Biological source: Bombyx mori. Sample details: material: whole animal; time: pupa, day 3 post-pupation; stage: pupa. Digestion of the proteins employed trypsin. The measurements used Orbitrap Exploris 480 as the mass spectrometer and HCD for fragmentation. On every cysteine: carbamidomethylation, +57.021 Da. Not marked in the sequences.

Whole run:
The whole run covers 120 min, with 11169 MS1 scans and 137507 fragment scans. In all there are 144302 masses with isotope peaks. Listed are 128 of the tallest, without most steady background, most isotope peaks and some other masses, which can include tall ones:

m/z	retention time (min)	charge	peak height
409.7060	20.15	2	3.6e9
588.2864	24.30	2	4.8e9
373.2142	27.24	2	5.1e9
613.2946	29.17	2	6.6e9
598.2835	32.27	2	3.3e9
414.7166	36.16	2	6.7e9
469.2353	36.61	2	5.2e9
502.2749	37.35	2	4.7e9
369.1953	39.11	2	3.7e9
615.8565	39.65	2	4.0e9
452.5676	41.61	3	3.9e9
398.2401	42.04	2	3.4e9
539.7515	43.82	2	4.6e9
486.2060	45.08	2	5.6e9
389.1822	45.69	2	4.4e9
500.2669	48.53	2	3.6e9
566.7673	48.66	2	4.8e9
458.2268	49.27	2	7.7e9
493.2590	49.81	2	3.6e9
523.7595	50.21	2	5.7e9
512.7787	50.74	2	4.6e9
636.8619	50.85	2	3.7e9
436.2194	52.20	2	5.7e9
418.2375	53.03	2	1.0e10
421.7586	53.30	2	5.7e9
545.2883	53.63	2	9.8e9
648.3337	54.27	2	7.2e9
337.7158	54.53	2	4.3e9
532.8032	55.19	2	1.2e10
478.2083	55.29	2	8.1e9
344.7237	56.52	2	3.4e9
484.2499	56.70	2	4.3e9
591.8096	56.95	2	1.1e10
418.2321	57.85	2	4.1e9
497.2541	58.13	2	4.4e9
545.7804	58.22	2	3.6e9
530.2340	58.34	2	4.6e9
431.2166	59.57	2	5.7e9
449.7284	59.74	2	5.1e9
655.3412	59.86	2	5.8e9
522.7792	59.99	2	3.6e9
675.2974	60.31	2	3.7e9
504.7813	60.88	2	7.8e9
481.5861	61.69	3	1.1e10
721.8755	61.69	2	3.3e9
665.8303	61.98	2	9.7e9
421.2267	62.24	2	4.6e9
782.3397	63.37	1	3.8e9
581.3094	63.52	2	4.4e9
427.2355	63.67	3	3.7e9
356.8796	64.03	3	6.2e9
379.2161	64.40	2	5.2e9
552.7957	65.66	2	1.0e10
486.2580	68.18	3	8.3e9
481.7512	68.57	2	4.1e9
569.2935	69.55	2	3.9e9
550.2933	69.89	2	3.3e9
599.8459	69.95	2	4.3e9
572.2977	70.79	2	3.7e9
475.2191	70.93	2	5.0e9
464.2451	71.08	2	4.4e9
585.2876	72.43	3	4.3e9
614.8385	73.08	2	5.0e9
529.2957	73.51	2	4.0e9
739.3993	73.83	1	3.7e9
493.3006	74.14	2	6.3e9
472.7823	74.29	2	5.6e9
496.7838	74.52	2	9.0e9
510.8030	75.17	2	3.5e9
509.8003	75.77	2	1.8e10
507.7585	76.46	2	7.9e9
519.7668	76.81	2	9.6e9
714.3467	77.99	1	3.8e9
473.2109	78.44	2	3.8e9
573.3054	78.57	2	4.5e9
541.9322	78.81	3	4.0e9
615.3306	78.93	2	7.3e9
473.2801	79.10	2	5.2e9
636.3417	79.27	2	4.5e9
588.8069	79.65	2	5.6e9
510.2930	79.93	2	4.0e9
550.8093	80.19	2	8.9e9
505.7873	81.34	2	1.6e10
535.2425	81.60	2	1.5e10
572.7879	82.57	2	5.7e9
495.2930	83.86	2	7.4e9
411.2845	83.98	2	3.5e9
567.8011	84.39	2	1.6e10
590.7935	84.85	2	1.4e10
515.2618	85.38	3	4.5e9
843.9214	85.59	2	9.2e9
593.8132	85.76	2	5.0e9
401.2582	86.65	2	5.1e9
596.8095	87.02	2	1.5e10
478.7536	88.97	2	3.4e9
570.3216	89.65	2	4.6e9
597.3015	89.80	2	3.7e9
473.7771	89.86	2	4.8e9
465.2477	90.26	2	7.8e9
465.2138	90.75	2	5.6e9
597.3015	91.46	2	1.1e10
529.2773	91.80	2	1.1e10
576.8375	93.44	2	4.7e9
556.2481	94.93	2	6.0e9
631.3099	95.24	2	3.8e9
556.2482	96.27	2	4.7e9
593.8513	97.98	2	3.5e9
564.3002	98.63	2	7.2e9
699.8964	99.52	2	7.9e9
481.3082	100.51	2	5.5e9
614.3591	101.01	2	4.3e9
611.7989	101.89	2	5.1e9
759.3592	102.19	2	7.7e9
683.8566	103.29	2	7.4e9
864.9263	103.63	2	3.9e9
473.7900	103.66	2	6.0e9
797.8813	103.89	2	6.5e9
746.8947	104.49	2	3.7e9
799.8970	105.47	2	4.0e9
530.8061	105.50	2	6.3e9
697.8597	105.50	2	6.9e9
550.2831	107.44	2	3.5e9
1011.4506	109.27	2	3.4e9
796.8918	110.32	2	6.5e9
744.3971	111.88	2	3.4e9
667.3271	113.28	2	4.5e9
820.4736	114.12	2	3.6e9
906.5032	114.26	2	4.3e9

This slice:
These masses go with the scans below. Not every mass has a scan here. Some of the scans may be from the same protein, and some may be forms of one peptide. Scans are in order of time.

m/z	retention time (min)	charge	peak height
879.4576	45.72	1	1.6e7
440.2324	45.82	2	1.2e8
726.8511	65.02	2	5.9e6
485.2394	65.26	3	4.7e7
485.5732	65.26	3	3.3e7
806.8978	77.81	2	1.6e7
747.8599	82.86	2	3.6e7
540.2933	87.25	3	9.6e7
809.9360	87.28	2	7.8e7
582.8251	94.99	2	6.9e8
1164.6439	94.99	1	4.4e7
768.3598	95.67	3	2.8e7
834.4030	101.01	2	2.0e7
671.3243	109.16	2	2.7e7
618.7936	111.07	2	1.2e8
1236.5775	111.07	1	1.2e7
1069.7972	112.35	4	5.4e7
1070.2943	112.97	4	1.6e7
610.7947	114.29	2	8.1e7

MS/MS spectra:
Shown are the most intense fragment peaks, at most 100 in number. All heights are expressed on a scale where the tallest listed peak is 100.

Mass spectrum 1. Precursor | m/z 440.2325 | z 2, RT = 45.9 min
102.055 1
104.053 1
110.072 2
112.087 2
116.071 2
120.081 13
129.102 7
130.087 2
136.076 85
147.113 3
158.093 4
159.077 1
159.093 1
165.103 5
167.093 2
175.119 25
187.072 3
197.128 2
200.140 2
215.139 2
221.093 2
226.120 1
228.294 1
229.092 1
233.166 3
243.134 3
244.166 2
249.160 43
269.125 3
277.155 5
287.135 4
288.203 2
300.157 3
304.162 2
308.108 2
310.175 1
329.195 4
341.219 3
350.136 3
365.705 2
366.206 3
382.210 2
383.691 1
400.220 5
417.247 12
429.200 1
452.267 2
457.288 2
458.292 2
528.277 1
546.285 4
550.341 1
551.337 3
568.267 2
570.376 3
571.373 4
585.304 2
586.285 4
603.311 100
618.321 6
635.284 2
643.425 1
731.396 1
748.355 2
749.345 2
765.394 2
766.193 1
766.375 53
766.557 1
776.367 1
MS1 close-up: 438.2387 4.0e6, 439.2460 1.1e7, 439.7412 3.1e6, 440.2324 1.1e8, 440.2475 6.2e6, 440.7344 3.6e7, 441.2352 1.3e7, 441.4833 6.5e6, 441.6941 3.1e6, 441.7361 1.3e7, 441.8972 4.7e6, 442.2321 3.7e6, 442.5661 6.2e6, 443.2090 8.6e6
Fragment ions:
175.119,y(1)
304.162,y(2)
417.247,y(3)
546.285,y(4)
603.311,y(5)
766.375,y(6)
383.691,y(6)++
277.155,b(2)
158.093,y(1)-NH3
287.135,y(2)-NH3
400.220,y(3)-NH3
528.277,y(4)-H2O
585.304,y(5)-H2O
586.285,y(5)-NH3
749.345,y(6)-NH3
249.160,a(2)
159.077,internal GE-CO
187.072,internal GE
215.139,internal EL-CO
221.093,internal YG
243.134,internal EL
300.157,internal GEL
350.136,internal YGE
429.200,internal GELE
102.055,imm(E)
112.087,imm(R-NH3)
136.076,imm(Y)
Call: LYGELER
Conf.: 0.99
Alternative assignments: nothing close
From: Carboxylic ester hydrolase (A0A8R2DQS8)

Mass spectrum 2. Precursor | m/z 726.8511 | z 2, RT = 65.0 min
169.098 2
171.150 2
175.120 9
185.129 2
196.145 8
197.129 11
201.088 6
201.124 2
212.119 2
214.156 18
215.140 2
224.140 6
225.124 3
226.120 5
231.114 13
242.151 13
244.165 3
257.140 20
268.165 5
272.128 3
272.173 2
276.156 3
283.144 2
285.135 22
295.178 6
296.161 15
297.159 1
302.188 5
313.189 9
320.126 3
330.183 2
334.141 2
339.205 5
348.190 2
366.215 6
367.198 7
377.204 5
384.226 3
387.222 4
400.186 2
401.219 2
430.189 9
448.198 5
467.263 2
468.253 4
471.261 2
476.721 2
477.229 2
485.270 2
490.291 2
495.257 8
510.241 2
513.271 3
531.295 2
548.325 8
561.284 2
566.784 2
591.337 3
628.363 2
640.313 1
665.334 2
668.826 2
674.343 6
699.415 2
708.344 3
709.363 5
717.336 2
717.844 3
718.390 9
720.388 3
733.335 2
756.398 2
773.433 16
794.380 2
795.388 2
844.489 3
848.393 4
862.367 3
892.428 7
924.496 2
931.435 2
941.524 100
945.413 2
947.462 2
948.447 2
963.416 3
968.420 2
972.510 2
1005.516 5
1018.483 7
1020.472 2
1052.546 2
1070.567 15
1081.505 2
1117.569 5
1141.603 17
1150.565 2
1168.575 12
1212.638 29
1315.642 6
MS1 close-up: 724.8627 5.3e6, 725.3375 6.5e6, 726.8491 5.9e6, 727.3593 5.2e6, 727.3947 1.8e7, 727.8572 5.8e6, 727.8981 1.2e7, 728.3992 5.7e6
Fragment ions:
276.156,y(2)
377.204,y(3)
490.291,y(4)
591.337,y(5)
720.388,y(6)
892.428,y(8)
1005.516,y(9)
1168.575,y(10)
1315.642,y(11)
285.135,b(2)
448.198,b(3)
561.284,b(4)
733.335,b(6)
862.367,b(7)
963.416,b(8)
1150.565,y(10)-H2O
430.189,b(3)-H2O
945.413,b(8)-H2O
257.140,a(2)
717.844,precursor-H2O++
Call: HFYIGDETLTEK
Conf.: 0.90
Alternative assignments: nothing close
From: Carboxylic ester hydrolase (A0A8R2DQS8)
Probably mixed in: QLAAEPAPQPLYR (2+, m/z 727.40): y(1) 175.120, b(2) 242.151, b(3) 313.189, b(4) 384.226, b(5) 513.271, y(4) 548.325, y(6) 773.433, y(8) 941.524, y(9) 1070.567, y(10) 1141.603, y(11) 1212.638

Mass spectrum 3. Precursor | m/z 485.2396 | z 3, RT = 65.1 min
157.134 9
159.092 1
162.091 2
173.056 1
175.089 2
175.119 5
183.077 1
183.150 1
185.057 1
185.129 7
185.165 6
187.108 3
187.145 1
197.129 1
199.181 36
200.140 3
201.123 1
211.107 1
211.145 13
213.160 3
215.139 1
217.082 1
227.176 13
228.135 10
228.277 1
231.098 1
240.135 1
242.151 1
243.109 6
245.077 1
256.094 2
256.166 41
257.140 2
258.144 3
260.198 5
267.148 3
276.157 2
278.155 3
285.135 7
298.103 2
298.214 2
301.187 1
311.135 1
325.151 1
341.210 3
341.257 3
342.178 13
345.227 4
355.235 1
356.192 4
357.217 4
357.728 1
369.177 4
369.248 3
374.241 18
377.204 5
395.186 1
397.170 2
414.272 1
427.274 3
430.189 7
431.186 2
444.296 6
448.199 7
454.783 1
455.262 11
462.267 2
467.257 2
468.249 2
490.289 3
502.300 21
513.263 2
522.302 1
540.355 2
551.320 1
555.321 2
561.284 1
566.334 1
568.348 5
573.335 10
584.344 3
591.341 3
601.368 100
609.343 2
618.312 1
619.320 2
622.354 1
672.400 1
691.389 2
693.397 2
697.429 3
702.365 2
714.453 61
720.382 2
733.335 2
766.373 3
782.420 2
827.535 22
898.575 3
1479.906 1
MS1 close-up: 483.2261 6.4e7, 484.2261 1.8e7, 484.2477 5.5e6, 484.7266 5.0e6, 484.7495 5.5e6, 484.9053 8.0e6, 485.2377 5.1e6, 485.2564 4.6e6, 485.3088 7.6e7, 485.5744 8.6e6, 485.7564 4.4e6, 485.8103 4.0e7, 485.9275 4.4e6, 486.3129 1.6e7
Fragment ions:
276.157,y(2)
377.204,y(3)
490.289,y(4)
591.341,y(5)
720.382,y(6)
285.135,b(2)
448.199,b(3)
561.284,b(4)
618.312,b(5)
733.335,b(6)
258.144,y(2)-H2O
573.335,y(5)-H2O
702.365,y(6)-H2O
430.189,b(3)-H2O
257.140,a(2)
619.320,b(5) isotope
Call: HFYIGDETLTEK as its M+1 isotope
Conf.: 0.90
Alternative assignments: nothing close
From: Carboxylic ester hydrolase (A0A8R2DQS8)

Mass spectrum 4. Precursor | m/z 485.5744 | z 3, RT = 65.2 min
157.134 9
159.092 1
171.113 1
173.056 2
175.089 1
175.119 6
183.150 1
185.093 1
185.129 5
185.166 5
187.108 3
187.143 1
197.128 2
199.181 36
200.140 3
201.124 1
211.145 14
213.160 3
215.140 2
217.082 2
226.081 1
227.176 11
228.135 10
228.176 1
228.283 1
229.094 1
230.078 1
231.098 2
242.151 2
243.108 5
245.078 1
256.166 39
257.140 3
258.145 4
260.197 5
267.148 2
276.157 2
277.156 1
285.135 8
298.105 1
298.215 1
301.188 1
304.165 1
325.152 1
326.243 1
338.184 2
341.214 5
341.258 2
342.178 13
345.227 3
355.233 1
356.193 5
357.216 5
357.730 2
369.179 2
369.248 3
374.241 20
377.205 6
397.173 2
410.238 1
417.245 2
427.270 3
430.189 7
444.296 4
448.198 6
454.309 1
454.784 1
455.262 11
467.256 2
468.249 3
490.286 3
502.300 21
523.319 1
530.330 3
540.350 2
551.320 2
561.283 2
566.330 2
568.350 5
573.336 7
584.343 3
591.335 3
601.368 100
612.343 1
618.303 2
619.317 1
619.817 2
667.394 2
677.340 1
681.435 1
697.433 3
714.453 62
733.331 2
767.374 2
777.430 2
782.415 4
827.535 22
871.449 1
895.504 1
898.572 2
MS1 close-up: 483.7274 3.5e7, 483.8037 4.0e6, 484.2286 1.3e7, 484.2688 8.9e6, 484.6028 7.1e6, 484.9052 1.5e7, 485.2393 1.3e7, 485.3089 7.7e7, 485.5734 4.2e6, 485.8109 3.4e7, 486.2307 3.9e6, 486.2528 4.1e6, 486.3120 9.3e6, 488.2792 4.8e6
Fragment ions:
276.157,y(2)
377.205,y(3)
490.286,y(4)
591.335,y(5)
285.135,b(2)
448.198,b(3)
561.283,b(4)
618.303,b(5)
733.331,b(6)
258.145,y(2)-H2O
430.189,b(3)-H2O
257.140,a(2)
Call: HFYIGDETLTEK as its M+2 isotope
Conf.: 0.90
Alternative assignments: nothing close
From: Carboxylic ester hydrolase (A0A8R2DQS8)

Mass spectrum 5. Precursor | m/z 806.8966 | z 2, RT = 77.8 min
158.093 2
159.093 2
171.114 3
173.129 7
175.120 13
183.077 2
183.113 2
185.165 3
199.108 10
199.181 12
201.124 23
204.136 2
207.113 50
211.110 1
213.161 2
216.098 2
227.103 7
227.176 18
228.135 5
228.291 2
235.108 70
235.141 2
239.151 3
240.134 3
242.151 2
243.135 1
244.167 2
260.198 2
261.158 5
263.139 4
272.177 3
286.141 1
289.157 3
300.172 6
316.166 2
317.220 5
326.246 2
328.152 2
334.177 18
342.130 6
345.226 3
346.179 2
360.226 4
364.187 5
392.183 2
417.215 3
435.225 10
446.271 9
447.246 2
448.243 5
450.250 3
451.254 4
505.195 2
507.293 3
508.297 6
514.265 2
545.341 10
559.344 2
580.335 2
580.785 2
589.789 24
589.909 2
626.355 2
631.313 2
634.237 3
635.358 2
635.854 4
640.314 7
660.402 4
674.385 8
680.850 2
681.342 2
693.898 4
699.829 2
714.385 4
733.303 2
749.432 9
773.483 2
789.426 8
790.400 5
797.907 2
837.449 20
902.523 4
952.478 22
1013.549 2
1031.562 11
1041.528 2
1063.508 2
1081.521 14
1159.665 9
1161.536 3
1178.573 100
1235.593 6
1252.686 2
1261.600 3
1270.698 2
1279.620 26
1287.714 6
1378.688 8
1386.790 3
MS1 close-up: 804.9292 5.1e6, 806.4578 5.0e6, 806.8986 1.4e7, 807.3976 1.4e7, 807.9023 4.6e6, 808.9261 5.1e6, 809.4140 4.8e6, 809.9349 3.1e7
Fragment ions:
175.120,y(1)
345.226,y(3)
446.271,y(4)
545.341,y(5)
674.385,y(6)
837.449,y(7)
952.478,y(8)
1081.521,y(9)
1178.573,y(10)
589.789,y(10)++
1279.620,y(11)
640.314,y(11)++
1378.688,y(12)
235.108,b(2)
334.177,b(3)
435.225,b(4)
158.093,y(1)-NH3
1063.508,y(9)-H2O
1161.536,y(10)-NH3
580.785,y(10)-H2O++
1261.600,y(11)-H2O
631.313,y(11)-H2O++
316.166,b(3)-H2O
417.215,b(4)-H2O
514.265,b(5)-H2O
207.113,a(2)
171.114,internal GI
173.129,internal VT-CO
183.113,internal VT-H2O
199.108,internal TP
201.124,internal VT
227.103,internal PE
263.139,internal YV
328.152,internal TPE
342.130,internal PED
346.179,internal YVT-H2O
364.187,internal YVT
392.183,internal YEV
505.195,internal PEDY
634.237,internal PEDYE
733.303,internal PEDYEV
Call: AYVTPEDYEVTGIR
Conf.: 0.99
Alternative assignments: nothing close
From: Carboxylic ester hydrolase (A0A8R2DQS8)

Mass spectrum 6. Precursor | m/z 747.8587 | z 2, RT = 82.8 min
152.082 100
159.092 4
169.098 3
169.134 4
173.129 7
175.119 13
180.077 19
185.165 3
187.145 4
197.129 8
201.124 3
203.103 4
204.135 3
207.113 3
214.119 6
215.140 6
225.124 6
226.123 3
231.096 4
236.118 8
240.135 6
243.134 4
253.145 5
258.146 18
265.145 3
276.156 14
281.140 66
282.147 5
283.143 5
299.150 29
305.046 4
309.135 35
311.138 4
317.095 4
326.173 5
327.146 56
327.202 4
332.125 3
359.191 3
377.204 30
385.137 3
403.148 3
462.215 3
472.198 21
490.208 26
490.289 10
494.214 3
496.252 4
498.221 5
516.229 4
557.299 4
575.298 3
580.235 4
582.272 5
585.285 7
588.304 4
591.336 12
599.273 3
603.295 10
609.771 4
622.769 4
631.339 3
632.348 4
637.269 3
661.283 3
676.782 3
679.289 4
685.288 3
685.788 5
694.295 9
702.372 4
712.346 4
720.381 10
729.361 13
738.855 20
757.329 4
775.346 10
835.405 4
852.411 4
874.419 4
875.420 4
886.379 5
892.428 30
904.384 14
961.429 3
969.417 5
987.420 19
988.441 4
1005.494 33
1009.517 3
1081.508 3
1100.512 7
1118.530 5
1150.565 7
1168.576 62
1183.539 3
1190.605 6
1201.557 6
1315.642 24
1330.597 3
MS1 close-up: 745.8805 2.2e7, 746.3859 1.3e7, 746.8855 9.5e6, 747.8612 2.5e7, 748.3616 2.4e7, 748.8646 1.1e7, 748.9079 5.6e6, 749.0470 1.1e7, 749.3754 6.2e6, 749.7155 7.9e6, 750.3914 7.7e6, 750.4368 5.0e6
Compared with scan 2, the neutral mass is about 42.02 Da heavier. Recurring here: that scan's y(2), y(3), y(4), y(5), y(6), y(8), y(10) and y(11). Shifted by that mass: that scan's b(2) to 327.146, b(3) to 490.208, b(4) to 603.295, b(6) to 775.346, b(7) to 904.384.
Fragment ions:
276.156,y(2)
377.204,y(3)
490.289,y(4)
591.336,y(5)
720.381,y(6)
835.405,y(7)
892.428,y(8)
1168.576,y(10)
1315.642,y(11)
180.077,b(1)
327.146,b(2)
490.208,b(3)
603.295,b(4)
775.346,b(6)
904.384,b(7)
258.146,y(2)-H2O
359.191,y(3)-H2O
702.372,y(6)-H2O
874.419,y(8)-H2O
1150.565,y(10)-H2O
309.135,b(2)-H2O
472.198,b(3)-H2O
585.285,b(4)-H2O
757.329,b(6)-H2O
886.379,b(7)-H2O
987.420,b(8)-H2O
494.214,b(8)-H2O++
1100.512,b(9)-H2O
1201.557,b(10)-H2O
1330.597,b(11)-H2O
152.082,a(1)
299.150,a(2)
462.215,a(3)
575.298,a(4)
738.855,precursor-H2O++
187.145,internal TL-CO
197.129,internal TL-H2O
203.103,internal ET-CO
215.140,internal TL
231.096,internal ET
283.143,internal FY-CO
311.138,internal FY
403.148,internal GDET
875.420,y(8)-H2O isotope
Call: [+42.0106]-HFYIGDETLTEK
Conf.: 0.55
Alternative assignments: nothing close
From: Carboxylic ester hydrolase (A0A8R2DQS8), if the peptide is right

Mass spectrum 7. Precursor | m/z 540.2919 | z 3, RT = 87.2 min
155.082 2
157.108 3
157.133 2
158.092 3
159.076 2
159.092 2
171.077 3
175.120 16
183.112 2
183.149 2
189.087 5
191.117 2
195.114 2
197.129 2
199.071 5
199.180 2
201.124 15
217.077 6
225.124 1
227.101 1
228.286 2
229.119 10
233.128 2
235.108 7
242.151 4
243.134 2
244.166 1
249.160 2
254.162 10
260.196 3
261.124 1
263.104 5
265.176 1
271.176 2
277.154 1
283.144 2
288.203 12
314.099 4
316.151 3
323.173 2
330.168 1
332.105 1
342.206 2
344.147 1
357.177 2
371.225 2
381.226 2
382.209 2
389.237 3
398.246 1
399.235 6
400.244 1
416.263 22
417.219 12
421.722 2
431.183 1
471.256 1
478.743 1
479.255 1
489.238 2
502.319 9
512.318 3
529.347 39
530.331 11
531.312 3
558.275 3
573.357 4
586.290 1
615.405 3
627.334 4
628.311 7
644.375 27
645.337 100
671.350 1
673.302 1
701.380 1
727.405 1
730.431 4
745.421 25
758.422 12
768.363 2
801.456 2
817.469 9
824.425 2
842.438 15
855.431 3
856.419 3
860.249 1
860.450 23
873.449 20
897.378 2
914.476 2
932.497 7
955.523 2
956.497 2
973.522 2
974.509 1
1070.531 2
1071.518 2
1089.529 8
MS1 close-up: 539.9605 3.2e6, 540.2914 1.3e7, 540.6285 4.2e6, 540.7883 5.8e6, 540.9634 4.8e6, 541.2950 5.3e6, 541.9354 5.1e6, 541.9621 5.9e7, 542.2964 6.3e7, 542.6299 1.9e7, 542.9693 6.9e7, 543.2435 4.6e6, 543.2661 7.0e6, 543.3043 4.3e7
Fragment ions:
175.120,y(1)
288.203,y(2)
416.263,y(3)
529.347,y(4)
265.176,y(4)++
644.375,y(5)
745.421,y(6)
860.450,y(7)
254.162,b(2)
645.337,b(5)
323.173,b(5)++
758.422,b(6)
873.449,b(7)
1089.529,b(9)
157.108,y(1)-H2O
158.092,y(1)-NH3
271.176,y(2)-NH3
399.235,y(3)-NH3
512.318,y(4)-NH3
727.405,y(6)-H2O
842.438,y(7)-H2O
421.722,y(7)-H2O++
955.523,y(8)-H2O
628.311,b(5)-NH3
855.431,b(7)-H2O
856.419,b(7)-NH3
478.743,b(8)-H2O++
1071.518,b(9)-H2O
730.431,a(6)
201.124,internal LD-CO
229.119,internal LD
233.128,internal PY-CO
242.151,internal LQ
249.160,internal YL-CO
261.124,internal PY
277.154,internal YL
330.168,internal IDT
342.206,internal LDI
344.147,internal DID
357.177,internal DLQ
489.238,internal PYLD
Call: RPYLDIDTDLQLR as its M+1 isotope
Conf.: 0.99
Alternative assignments: nothing close
From: Carboxylic ester hydrolase (A0A8R2DQS8)

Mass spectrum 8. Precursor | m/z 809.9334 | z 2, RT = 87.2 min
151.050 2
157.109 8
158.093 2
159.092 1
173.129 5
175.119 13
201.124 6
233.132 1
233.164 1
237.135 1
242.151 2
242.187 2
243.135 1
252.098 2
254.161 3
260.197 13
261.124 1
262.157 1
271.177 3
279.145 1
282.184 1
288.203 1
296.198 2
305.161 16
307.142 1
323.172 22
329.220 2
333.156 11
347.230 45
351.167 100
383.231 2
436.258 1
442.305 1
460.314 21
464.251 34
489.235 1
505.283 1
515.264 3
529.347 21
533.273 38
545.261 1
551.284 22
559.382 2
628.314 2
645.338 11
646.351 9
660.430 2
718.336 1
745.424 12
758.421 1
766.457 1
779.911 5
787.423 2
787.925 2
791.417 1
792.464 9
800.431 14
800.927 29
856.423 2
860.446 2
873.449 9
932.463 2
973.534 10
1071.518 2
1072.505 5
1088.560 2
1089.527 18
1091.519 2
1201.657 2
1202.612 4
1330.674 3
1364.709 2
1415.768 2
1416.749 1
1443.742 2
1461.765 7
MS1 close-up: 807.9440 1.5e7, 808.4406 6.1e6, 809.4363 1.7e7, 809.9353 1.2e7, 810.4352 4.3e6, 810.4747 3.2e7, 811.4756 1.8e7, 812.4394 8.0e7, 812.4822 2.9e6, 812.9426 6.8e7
Fragment ions:
175.119,y(1)
288.203,y(2)
529.347,y(4)
745.424,y(6)
860.446,y(7)
973.534,y(8)
1088.560,y(9)
1201.657,y(10)
1364.709,y(11)
1461.765,y(12)
254.161,b(2)
645.338,b(5)
758.421,b(6)
873.449,b(7)
1089.527,b(9)
545.261,b(9)++
1202.612,b(10)
1330.674,b(11)
1443.742,b(12)
157.109,y(1)-H2O
158.093,y(1)-NH3
271.177,y(2)-NH3
237.135,b(2)-NH3
628.314,b(5)-NH3
856.423,b(7)-NH3
1071.518,b(9)-H2O
1072.505,b(9)-NH3
800.431,precursor-H2O++
800.927,precursor-NH3++
489.235,internal PYLD
Call: RPYLDIDTDLQLR as its M+1 isotope
Conf.: 0.99
Alternative assignments: nothing close
From: Carboxylic ester hydrolase (A0A8R2DQS8)

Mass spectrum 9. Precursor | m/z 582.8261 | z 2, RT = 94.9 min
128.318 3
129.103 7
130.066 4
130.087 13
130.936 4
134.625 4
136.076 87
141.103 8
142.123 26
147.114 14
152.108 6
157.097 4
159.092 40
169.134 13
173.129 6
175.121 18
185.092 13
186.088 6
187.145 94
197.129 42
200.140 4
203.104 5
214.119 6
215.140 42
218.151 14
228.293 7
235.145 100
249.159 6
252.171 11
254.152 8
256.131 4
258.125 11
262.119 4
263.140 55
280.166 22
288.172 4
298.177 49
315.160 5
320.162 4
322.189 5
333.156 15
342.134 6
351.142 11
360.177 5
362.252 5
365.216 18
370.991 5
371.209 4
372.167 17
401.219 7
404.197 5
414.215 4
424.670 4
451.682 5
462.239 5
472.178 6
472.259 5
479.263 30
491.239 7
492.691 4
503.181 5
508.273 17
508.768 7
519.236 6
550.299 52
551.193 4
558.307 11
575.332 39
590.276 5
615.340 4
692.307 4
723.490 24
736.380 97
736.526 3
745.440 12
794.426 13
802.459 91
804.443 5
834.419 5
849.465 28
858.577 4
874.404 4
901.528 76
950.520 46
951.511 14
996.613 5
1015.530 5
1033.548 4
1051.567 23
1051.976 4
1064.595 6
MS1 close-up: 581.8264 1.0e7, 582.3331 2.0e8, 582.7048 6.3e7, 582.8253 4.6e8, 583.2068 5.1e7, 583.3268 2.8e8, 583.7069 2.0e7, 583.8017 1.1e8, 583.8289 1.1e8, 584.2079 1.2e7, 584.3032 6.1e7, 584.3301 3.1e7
Fragment ions:
147.114,y(1)
218.151,y(2)
365.216,y(3)
479.263,y(4)
550.299,y(5)
736.380,y(6)
849.465,y(7)
950.520,y(8)
1051.567,y(9)
215.140,b(2)
129.103,y(1)-H2O
130.087,y(1)-NH3
200.140,y(2)-H2O
462.239,y(4)-NH3
360.177,y(6)-NH3++
1033.548,y(9)-H2O
197.129,b(2)-H2O
298.177,b(3)-H2O
187.145,a(2)
333.156,internal ANF
371.209,internal LWA
372.167,internal WAN
401.219,internal TLW
404.197,internal ANFA
472.259,internal TLWA
519.236,internal WANF
159.092,imm(W)
Call: ITTLWANFAK
Conf.: 0.99
Alternative assignments: nothing close
From: Carboxylic ester hydrolase (A0A8R2DQS8)

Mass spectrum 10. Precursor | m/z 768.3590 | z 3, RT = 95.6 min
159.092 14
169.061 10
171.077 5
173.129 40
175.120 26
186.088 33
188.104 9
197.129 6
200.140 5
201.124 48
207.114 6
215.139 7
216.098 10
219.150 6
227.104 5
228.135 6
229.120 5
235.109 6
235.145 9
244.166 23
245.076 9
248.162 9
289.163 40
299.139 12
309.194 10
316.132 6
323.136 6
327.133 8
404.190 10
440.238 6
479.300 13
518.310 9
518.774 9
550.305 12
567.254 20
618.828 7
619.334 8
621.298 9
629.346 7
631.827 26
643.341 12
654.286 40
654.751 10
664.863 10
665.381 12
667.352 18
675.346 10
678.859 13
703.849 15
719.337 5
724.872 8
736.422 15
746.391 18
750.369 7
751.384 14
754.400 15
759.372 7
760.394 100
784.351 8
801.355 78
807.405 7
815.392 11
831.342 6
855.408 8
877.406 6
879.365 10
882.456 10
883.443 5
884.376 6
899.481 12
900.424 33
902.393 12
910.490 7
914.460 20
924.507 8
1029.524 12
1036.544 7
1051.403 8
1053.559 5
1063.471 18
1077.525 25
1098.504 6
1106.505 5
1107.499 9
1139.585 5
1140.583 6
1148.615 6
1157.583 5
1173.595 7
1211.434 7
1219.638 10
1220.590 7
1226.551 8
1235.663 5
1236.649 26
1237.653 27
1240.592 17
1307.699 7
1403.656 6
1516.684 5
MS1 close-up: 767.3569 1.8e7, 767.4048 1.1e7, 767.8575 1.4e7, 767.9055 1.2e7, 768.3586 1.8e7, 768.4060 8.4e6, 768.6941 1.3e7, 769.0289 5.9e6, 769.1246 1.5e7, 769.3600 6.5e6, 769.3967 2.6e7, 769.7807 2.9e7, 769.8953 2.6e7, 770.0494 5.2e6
Fragment ions:
175.120,y(1)
289.163,y(3)
404.190,y(4)
567.254,y(5)
654.286,y(6)
801.355,y(7)
900.424,y(8)
1226.551,y(10)
201.124,b(2)
815.392,b(8)
914.460,b(9)
1077.525,b(10)
1240.592,b(11)
1403.656,b(12)
173.129,a(2)
244.166,a(3)
Call: SLADGNKEVYYYVFSYDGGR
Conf.: 0.99
Alternative assignments: nothing close
From: Carboxylic ester hydrolase (A0A8R2DQS8)
Probably mixed in: TSQDEAGAAAILTVNLDDEQFQGSAVQHR (4+, m/z 768.62): y(3) 440.238, y(7) 754.400, y(8) 882.456, b(10) 902.393, y(9) 1029.524, y(10) 1157.583, y(13) 1516.684

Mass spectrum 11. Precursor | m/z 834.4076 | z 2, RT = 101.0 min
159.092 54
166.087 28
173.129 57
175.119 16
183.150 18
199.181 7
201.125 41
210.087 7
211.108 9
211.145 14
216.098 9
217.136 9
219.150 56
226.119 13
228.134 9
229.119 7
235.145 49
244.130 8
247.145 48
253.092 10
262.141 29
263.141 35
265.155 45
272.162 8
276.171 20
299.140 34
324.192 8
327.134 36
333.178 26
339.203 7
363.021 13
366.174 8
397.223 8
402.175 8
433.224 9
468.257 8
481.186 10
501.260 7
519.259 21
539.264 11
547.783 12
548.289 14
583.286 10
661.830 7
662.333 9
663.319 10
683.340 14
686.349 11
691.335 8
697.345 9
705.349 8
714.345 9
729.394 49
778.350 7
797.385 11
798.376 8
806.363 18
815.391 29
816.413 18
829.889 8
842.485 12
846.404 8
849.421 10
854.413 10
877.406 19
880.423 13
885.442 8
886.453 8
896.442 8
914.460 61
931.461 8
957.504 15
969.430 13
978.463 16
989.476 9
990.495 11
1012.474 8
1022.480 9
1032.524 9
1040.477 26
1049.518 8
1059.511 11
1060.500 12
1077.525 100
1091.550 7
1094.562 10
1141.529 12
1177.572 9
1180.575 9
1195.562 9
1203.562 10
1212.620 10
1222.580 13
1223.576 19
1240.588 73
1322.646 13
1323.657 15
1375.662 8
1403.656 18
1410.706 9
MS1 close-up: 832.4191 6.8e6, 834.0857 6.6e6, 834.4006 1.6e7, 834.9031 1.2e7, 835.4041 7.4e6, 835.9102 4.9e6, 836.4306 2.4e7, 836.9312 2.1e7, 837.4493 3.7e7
Against scan 10, the neutral mass is about 635.25 Da lighter. The peaks in common include that scan's b(2), b(8), b(9), b(10), b(11) and b(12).
Fragment ions:
166.087,y(1)
265.155,y(2)
201.125,b(2)
272.162,b(3)
686.349,b(7)
815.391,b(8)
914.460,b(9)
1077.525,b(10)
539.264,b(10)++
1240.588,b(11)
1403.656,b(12)
247.145,y(2)-H2O
797.385,b(8)-H2O
896.442,b(9)-H2O
1059.511,b(10)-H2O
1060.500,b(10)-NH3
1222.580,b(11)-H2O
173.129,a(2)
1375.662,a(12)
1223.576,b(11)-H2O isotope
Call: SLADGNKEVYYYVF
Conf.: 0.90
Alternative assignments: nothing close
From: Carboxylic ester hydrolase (A0A8R2DQS8)

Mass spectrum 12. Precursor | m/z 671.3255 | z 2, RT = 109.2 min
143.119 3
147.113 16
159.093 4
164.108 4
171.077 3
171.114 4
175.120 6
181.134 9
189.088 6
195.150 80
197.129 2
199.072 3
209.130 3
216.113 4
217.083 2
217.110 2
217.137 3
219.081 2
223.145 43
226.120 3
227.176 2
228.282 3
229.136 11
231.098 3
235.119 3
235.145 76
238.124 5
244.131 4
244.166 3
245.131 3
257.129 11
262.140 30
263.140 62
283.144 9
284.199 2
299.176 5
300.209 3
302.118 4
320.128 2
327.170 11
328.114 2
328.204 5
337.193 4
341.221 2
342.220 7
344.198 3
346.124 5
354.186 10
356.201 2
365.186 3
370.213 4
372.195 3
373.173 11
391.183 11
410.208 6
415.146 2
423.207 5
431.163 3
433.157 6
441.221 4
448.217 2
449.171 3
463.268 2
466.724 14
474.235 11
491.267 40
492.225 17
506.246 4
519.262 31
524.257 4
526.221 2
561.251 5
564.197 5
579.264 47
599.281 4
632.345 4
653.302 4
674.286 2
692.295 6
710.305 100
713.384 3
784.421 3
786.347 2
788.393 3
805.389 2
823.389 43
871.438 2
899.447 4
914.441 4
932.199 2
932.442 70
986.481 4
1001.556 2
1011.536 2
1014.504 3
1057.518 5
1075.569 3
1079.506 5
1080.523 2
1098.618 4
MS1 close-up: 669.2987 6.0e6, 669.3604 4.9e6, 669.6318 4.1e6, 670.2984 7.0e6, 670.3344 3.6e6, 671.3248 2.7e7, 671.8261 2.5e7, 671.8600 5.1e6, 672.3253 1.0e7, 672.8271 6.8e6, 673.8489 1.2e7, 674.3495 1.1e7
Fragment ions: nothing assigned
Call: unknown

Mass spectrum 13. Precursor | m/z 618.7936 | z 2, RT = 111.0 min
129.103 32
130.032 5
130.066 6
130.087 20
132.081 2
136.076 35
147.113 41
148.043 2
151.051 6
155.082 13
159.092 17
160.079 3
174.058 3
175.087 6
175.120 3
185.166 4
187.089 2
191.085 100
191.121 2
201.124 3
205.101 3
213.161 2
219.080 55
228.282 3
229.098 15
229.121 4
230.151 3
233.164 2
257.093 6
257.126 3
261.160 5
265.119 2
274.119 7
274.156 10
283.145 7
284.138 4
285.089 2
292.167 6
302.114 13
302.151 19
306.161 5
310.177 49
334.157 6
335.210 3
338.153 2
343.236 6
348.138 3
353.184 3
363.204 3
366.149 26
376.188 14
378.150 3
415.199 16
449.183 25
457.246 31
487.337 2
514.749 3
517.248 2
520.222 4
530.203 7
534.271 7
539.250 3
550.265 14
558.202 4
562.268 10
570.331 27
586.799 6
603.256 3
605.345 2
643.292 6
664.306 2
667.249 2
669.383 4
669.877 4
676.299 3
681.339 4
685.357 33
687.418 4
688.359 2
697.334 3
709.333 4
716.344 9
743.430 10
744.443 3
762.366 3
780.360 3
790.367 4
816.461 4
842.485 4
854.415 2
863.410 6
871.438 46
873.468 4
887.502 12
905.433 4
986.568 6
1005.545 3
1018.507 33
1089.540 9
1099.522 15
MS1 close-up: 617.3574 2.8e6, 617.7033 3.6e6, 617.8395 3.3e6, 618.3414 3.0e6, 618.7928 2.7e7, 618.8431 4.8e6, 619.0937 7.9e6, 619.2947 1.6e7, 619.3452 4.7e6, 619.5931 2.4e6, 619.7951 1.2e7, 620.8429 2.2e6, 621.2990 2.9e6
Fragment ions:
147.113,y(1)
310.177,y(2)
457.246,y(3)
570.331,y(4)
685.357,y(5)
871.438,y(6)
1018.507,y(7)
1089.540,y(8)
219.080,b(2)
366.149,b(3)
129.103,y(1)-H2O
130.087,y(1)-NH3
292.167,y(2)-H2O
854.415,y(6)-NH3
155.082,b(2)-CH4SO
302.151,b(3)-CH4SO
348.138,b(3)-H2O
603.256,b(5)-CH4SO
716.344,b(6)-CH4SO
863.410,b(7)-CH4SO
191.085,a(2)
338.153,a(3)
201.124,internal DL-CO
229.121,internal DL
233.164,internal LF-CO
261.160,internal LF
274.119,internal WD-CO
302.114,internal WD
306.161,internal FW-CO
334.157,internal FW
376.188,internal DLF
415.199,internal WDL
449.183,internal FWD
520.222,internal AFWD
539.250,internal DLFY
562.268,internal FWDL
136.076,imm(Y)
159.092,imm(W)
Call: M[+15.9949]AFWDLFYK
Conf.: 0.99
Alternative assignments: nothing close
From: Carboxylic ester hydrolase (A0A8R2DQS8)

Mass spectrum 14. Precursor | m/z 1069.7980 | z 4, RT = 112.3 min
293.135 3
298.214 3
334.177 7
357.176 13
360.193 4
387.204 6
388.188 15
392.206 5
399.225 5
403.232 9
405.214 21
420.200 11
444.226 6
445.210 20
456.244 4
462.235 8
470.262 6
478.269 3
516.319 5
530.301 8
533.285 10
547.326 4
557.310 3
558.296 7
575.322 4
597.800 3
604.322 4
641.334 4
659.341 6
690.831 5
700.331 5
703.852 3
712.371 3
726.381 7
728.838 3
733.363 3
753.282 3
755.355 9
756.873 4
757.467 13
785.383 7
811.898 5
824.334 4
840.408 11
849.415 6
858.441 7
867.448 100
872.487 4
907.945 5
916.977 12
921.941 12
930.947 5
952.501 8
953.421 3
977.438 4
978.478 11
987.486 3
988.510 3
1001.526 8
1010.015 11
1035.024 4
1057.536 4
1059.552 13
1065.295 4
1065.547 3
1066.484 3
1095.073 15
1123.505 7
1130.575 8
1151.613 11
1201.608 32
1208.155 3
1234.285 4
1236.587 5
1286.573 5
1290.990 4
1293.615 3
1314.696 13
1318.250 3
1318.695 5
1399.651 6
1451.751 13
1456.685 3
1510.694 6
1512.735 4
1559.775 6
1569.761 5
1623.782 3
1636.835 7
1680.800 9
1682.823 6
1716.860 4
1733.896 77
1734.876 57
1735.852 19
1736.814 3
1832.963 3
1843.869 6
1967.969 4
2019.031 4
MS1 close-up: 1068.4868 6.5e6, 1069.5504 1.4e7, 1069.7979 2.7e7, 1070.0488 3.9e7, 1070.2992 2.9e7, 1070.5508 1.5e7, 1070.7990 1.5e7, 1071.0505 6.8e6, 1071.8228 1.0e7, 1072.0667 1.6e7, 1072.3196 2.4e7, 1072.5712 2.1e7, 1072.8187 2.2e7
Fragment ions:
403.232,y(3)
516.319,y(4)
757.467,y(6)
872.487,y(7)
1001.526,y(8)
1130.575,y(9)
1201.608,y(10)
1314.696,y(11)
1451.751,y(12)
726.381,y(12)++
1636.835,y(14)
1733.896,y(15)
867.448,y(15)++
1832.963,y(16)
916.977,y(16)++
952.501,y(17)++
2019.031,y(18)
1010.015,y(18)++
1059.552,y(19)++
1095.073,y(20)++
1151.613,y(21)++
1208.155,y(22)++
1234.285,y(35)+++
1290.990,y(37)+++
405.214,b(3)
462.235,b(4)
575.322,b(5)
849.415,b(17)++
930.947,b(18)++
987.486,b(19)++
1716.860,y(15)-NH3
387.204,b(3)-H2O
388.188,b(3)-NH3
444.226,b(4)-H2O
445.210,b(4)-NH3
557.310,b(5)-H2O
558.296,b(5)-NH3
659.341,b(6)-NH3
858.441,b(8)-H2O
1057.536,b(11)-H2O
597.800,b(12)-H2O++
690.831,b(14)-H2O++
1510.694,b(15)-NH3
755.355,b(15)-H2O++
1623.782,b(16)-NH3
811.898,b(16)-H2O++
1680.800,b(17)-NH3
840.408,b(17)-H2O++
1843.869,b(18)-NH3
921.941,b(18)-H2O++
978.478,b(19)-H2O++
1035.024,b(20)-H2O++
547.326,a(5)
1065.295,precursor-NH3++++
298.214,internal LLA
334.177,internal YLG
357.176,internal DQL
399.225,internal LAVD
420.200,internal PGQH
470.262,internal DQLI
533.285,internal PGQHI
604.322,internal PGQHIA
1065.547,precursor-NH3++++ isotope
Call: QYLGITAEGAAHADELGYLLAVDAVPGQHIAEEDQLIIDR as its M+1 isotope
Conf.: 0.90
Alternative assignments: nothing close
From: a variant or close relative of Carboxylic ester hydrolase (A0A8R2DQS8)

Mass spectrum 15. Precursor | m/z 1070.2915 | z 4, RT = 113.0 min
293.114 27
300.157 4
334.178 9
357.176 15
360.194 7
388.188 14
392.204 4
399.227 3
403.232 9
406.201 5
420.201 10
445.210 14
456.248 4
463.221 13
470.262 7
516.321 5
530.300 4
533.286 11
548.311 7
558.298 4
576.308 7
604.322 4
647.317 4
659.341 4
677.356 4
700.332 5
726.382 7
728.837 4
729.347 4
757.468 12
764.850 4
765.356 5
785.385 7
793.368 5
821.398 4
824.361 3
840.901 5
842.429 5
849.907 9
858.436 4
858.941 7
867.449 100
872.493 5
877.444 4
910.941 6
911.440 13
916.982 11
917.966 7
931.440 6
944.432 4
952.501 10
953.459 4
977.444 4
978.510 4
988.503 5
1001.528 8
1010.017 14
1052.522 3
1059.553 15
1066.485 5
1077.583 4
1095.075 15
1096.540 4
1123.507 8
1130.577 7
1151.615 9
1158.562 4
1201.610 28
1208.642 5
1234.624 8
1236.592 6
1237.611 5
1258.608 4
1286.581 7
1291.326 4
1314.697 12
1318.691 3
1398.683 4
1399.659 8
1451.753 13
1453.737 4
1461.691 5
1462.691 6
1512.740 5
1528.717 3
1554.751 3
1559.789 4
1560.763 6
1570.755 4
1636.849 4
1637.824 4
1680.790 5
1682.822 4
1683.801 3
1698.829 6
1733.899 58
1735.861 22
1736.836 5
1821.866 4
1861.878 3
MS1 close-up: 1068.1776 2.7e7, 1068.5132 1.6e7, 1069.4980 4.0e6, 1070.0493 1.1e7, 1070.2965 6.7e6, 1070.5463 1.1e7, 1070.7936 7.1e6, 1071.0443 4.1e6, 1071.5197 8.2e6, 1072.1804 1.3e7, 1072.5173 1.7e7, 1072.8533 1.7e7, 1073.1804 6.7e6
Fragment ions:
403.232,y(3)
516.321,y(4)
757.468,y(6)
872.493,y(7)
1001.528,y(8)
1130.577,y(9)
1201.610,y(10)
1314.697,y(11)
1451.753,y(12)
726.382,y(12)++
1636.849,y(14)
1733.899,y(15)
867.449,y(15)++
916.982,y(16)++
952.501,y(17)++
1010.017,y(18)++
1059.553,y(19)++
1095.075,y(20)++
1151.615,y(21)++
293.114,b(2)
406.201,b(3)
463.221,b(4)
576.308,b(5)
677.356,b(6)
877.444,b(8)
1399.659,b(14)
700.332,b(14)++
1528.717,b(15)
764.850,b(15)++
821.398,b(16)++
1698.829,b(17)
849.907,b(17)++
1861.878,b(18)
931.440,b(18)++
858.436,y(15)-H2O++
858.941,y(15)-NH3++
388.188,b(3)-H2O
445.210,b(4)-H2O
558.298,b(5)-H2O
659.341,b(6)-H2O
1680.790,b(17)-H2O
840.901,b(17)-H2O++
548.311,a(5)
300.157,internal ELG
334.178,internal YLG
399.227,internal LAVD
420.201,internal PGQH
470.262,internal DQLI
533.286,internal PGQHI
604.322,internal PGQHIA
765.356,b(15)++ isotope
Call: EYLGITAEGAAHADELGYLLAVDAVPGQHIAEEDQLIIDR as its M+2 isotope
Conf.: 0.99
Alternative assignments: nothing close
From: Carboxylic ester hydrolase (A0A8R2DQS8)

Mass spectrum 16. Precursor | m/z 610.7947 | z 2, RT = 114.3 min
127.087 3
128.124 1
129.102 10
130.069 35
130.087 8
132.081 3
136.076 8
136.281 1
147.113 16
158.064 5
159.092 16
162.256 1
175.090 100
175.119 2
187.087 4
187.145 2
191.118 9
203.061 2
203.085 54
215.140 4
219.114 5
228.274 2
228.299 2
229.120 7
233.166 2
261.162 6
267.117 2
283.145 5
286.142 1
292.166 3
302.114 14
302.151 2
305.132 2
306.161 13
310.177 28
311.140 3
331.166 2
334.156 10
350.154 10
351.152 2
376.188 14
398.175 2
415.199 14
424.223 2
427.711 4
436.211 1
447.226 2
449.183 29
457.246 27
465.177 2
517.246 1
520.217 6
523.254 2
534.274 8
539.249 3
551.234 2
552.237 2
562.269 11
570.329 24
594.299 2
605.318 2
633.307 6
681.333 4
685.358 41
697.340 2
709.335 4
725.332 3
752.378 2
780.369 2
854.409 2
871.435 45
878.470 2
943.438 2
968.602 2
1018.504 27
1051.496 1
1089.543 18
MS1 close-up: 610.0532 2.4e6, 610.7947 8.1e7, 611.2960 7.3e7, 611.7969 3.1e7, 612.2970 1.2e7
Against scan 13, the neutral mass is about 16.00 Da lighter. The peaks in common include scan 13's y(1), y(2), y(3), y(4), y(5), y(6), y(7) and y(8). Shifted by that mass: that scan's b(2) to 203.085, b(3) to 350.154.
Fragment ions:
147.113,y(1)
310.177,y(2)
457.246,y(3)
570.329,y(4)
685.358,y(5)
871.435,y(6)
1018.504,y(7)
1089.543,y(8)
203.085,b(2)
350.154,b(3)
129.102,y(1)-H2O
130.087,y(1)-NH3
292.166,y(2)-H2O
854.409,y(6)-NH3
427.711,y(6)-NH3++
175.090,a(2)
191.118,internal AF-CO
219.114,internal AF
229.120,internal DL
233.166,internal LF-CO
261.162,internal LF
283.145,internal FY-CO
302.114,internal WD
306.161,internal FW-CO
311.140,internal FY
334.156,internal FW
376.188,internal DLF
415.199,internal WDL
424.223,internal LFY
449.183,internal FWD
520.217,internal AFWD
539.249,internal DLFY
562.269,internal FWDL
136.076,imm(Y)
159.092,imm(W)
Call: MAFWDLFYK
Conf.: 0.99
Alternative assignments: nothing close
From: Carboxylic ester hydrolase (A0A8R2DQS8)

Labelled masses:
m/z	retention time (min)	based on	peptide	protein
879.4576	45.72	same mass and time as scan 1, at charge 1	LYGELER	Carboxylic ester hydrolase (A0A8R2DQS8)
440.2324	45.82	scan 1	LYGELER	Carboxylic ester hydrolase (A0A8R2DQS8)
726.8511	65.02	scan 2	HFYIGDETLTEK	Carboxylic ester hydrolase (A0A8R2DQS8)
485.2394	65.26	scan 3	HFYIGDETLTEK as its M+1 isotope	Carboxylic ester hydrolase (A0A8R2DQS8)
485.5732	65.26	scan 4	HFYIGDETLTEK as its M+2 isotope	Carboxylic ester hydrolase (A0A8R2DQS8)
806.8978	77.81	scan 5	AYVTPEDYEVTGIR	Carboxylic ester hydrolase (A0A8R2DQS8)
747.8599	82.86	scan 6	[+42.0106]-HFYIGDETLTEK (uncertain)	Carboxylic ester hydrolase (A0A8R2DQS8), if the peptide is right
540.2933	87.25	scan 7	RPYLDIDTDLQLR as its M+1 isotope	Carboxylic ester hydrolase (A0A8R2DQS8)
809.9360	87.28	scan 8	RPYLDIDTDLQLR as its M+1 isotope	Carboxylic ester hydrolase (A0A8R2DQS8)
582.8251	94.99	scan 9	ITTLWANFAK	Carboxylic ester hydrolase (A0A8R2DQS8)
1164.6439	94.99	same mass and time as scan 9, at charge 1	ITTLWANFAK	Carboxylic ester hydrolase (A0A8R2DQS8)
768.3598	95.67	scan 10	SLADGNKEVYYYVFSYDGGR	Carboxylic ester hydrolase (A0A8R2DQS8)
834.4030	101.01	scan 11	SLADGNKEVYYYVF	Carboxylic ester hydrolase (A0A8R2DQS8)
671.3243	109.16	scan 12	unlabelled	-
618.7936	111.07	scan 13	M[+15.9949]AFWDLFYK	Carboxylic ester hydrolase (A0A8R2DQS8)
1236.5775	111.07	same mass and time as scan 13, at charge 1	M[+15.9949]AFWDLFYK	Carboxylic ester hydrolase (A0A8R2DQS8)
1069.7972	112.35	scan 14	QYLGITAEGAAHADELGYLLAVDAVPGQHIAEEDQLIIDR as its M+1 isotope	a variant or close relative of Carboxylic ester hydrolase (A0A8R2DQS8)
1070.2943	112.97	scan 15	EYLGITAEGAAHADELGYLLAVDAVPGQHIAEEDQLIIDR as its M+2 isotope	Carboxylic ester hydrolase (A0A8R2DQS8)
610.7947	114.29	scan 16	MAFWDLFYK	Carboxylic ester hydrolase (A0A8R2DQS8)

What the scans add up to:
- Scans 1, 2, 3, 4, 5, 7, 8, 9, 10, 11, 13, 14, 15 and 16: 10 peptides of Carboxylic ester hydrolase (A0A8R2DQS8) or of its close relatives. Scan 6 may belong here too.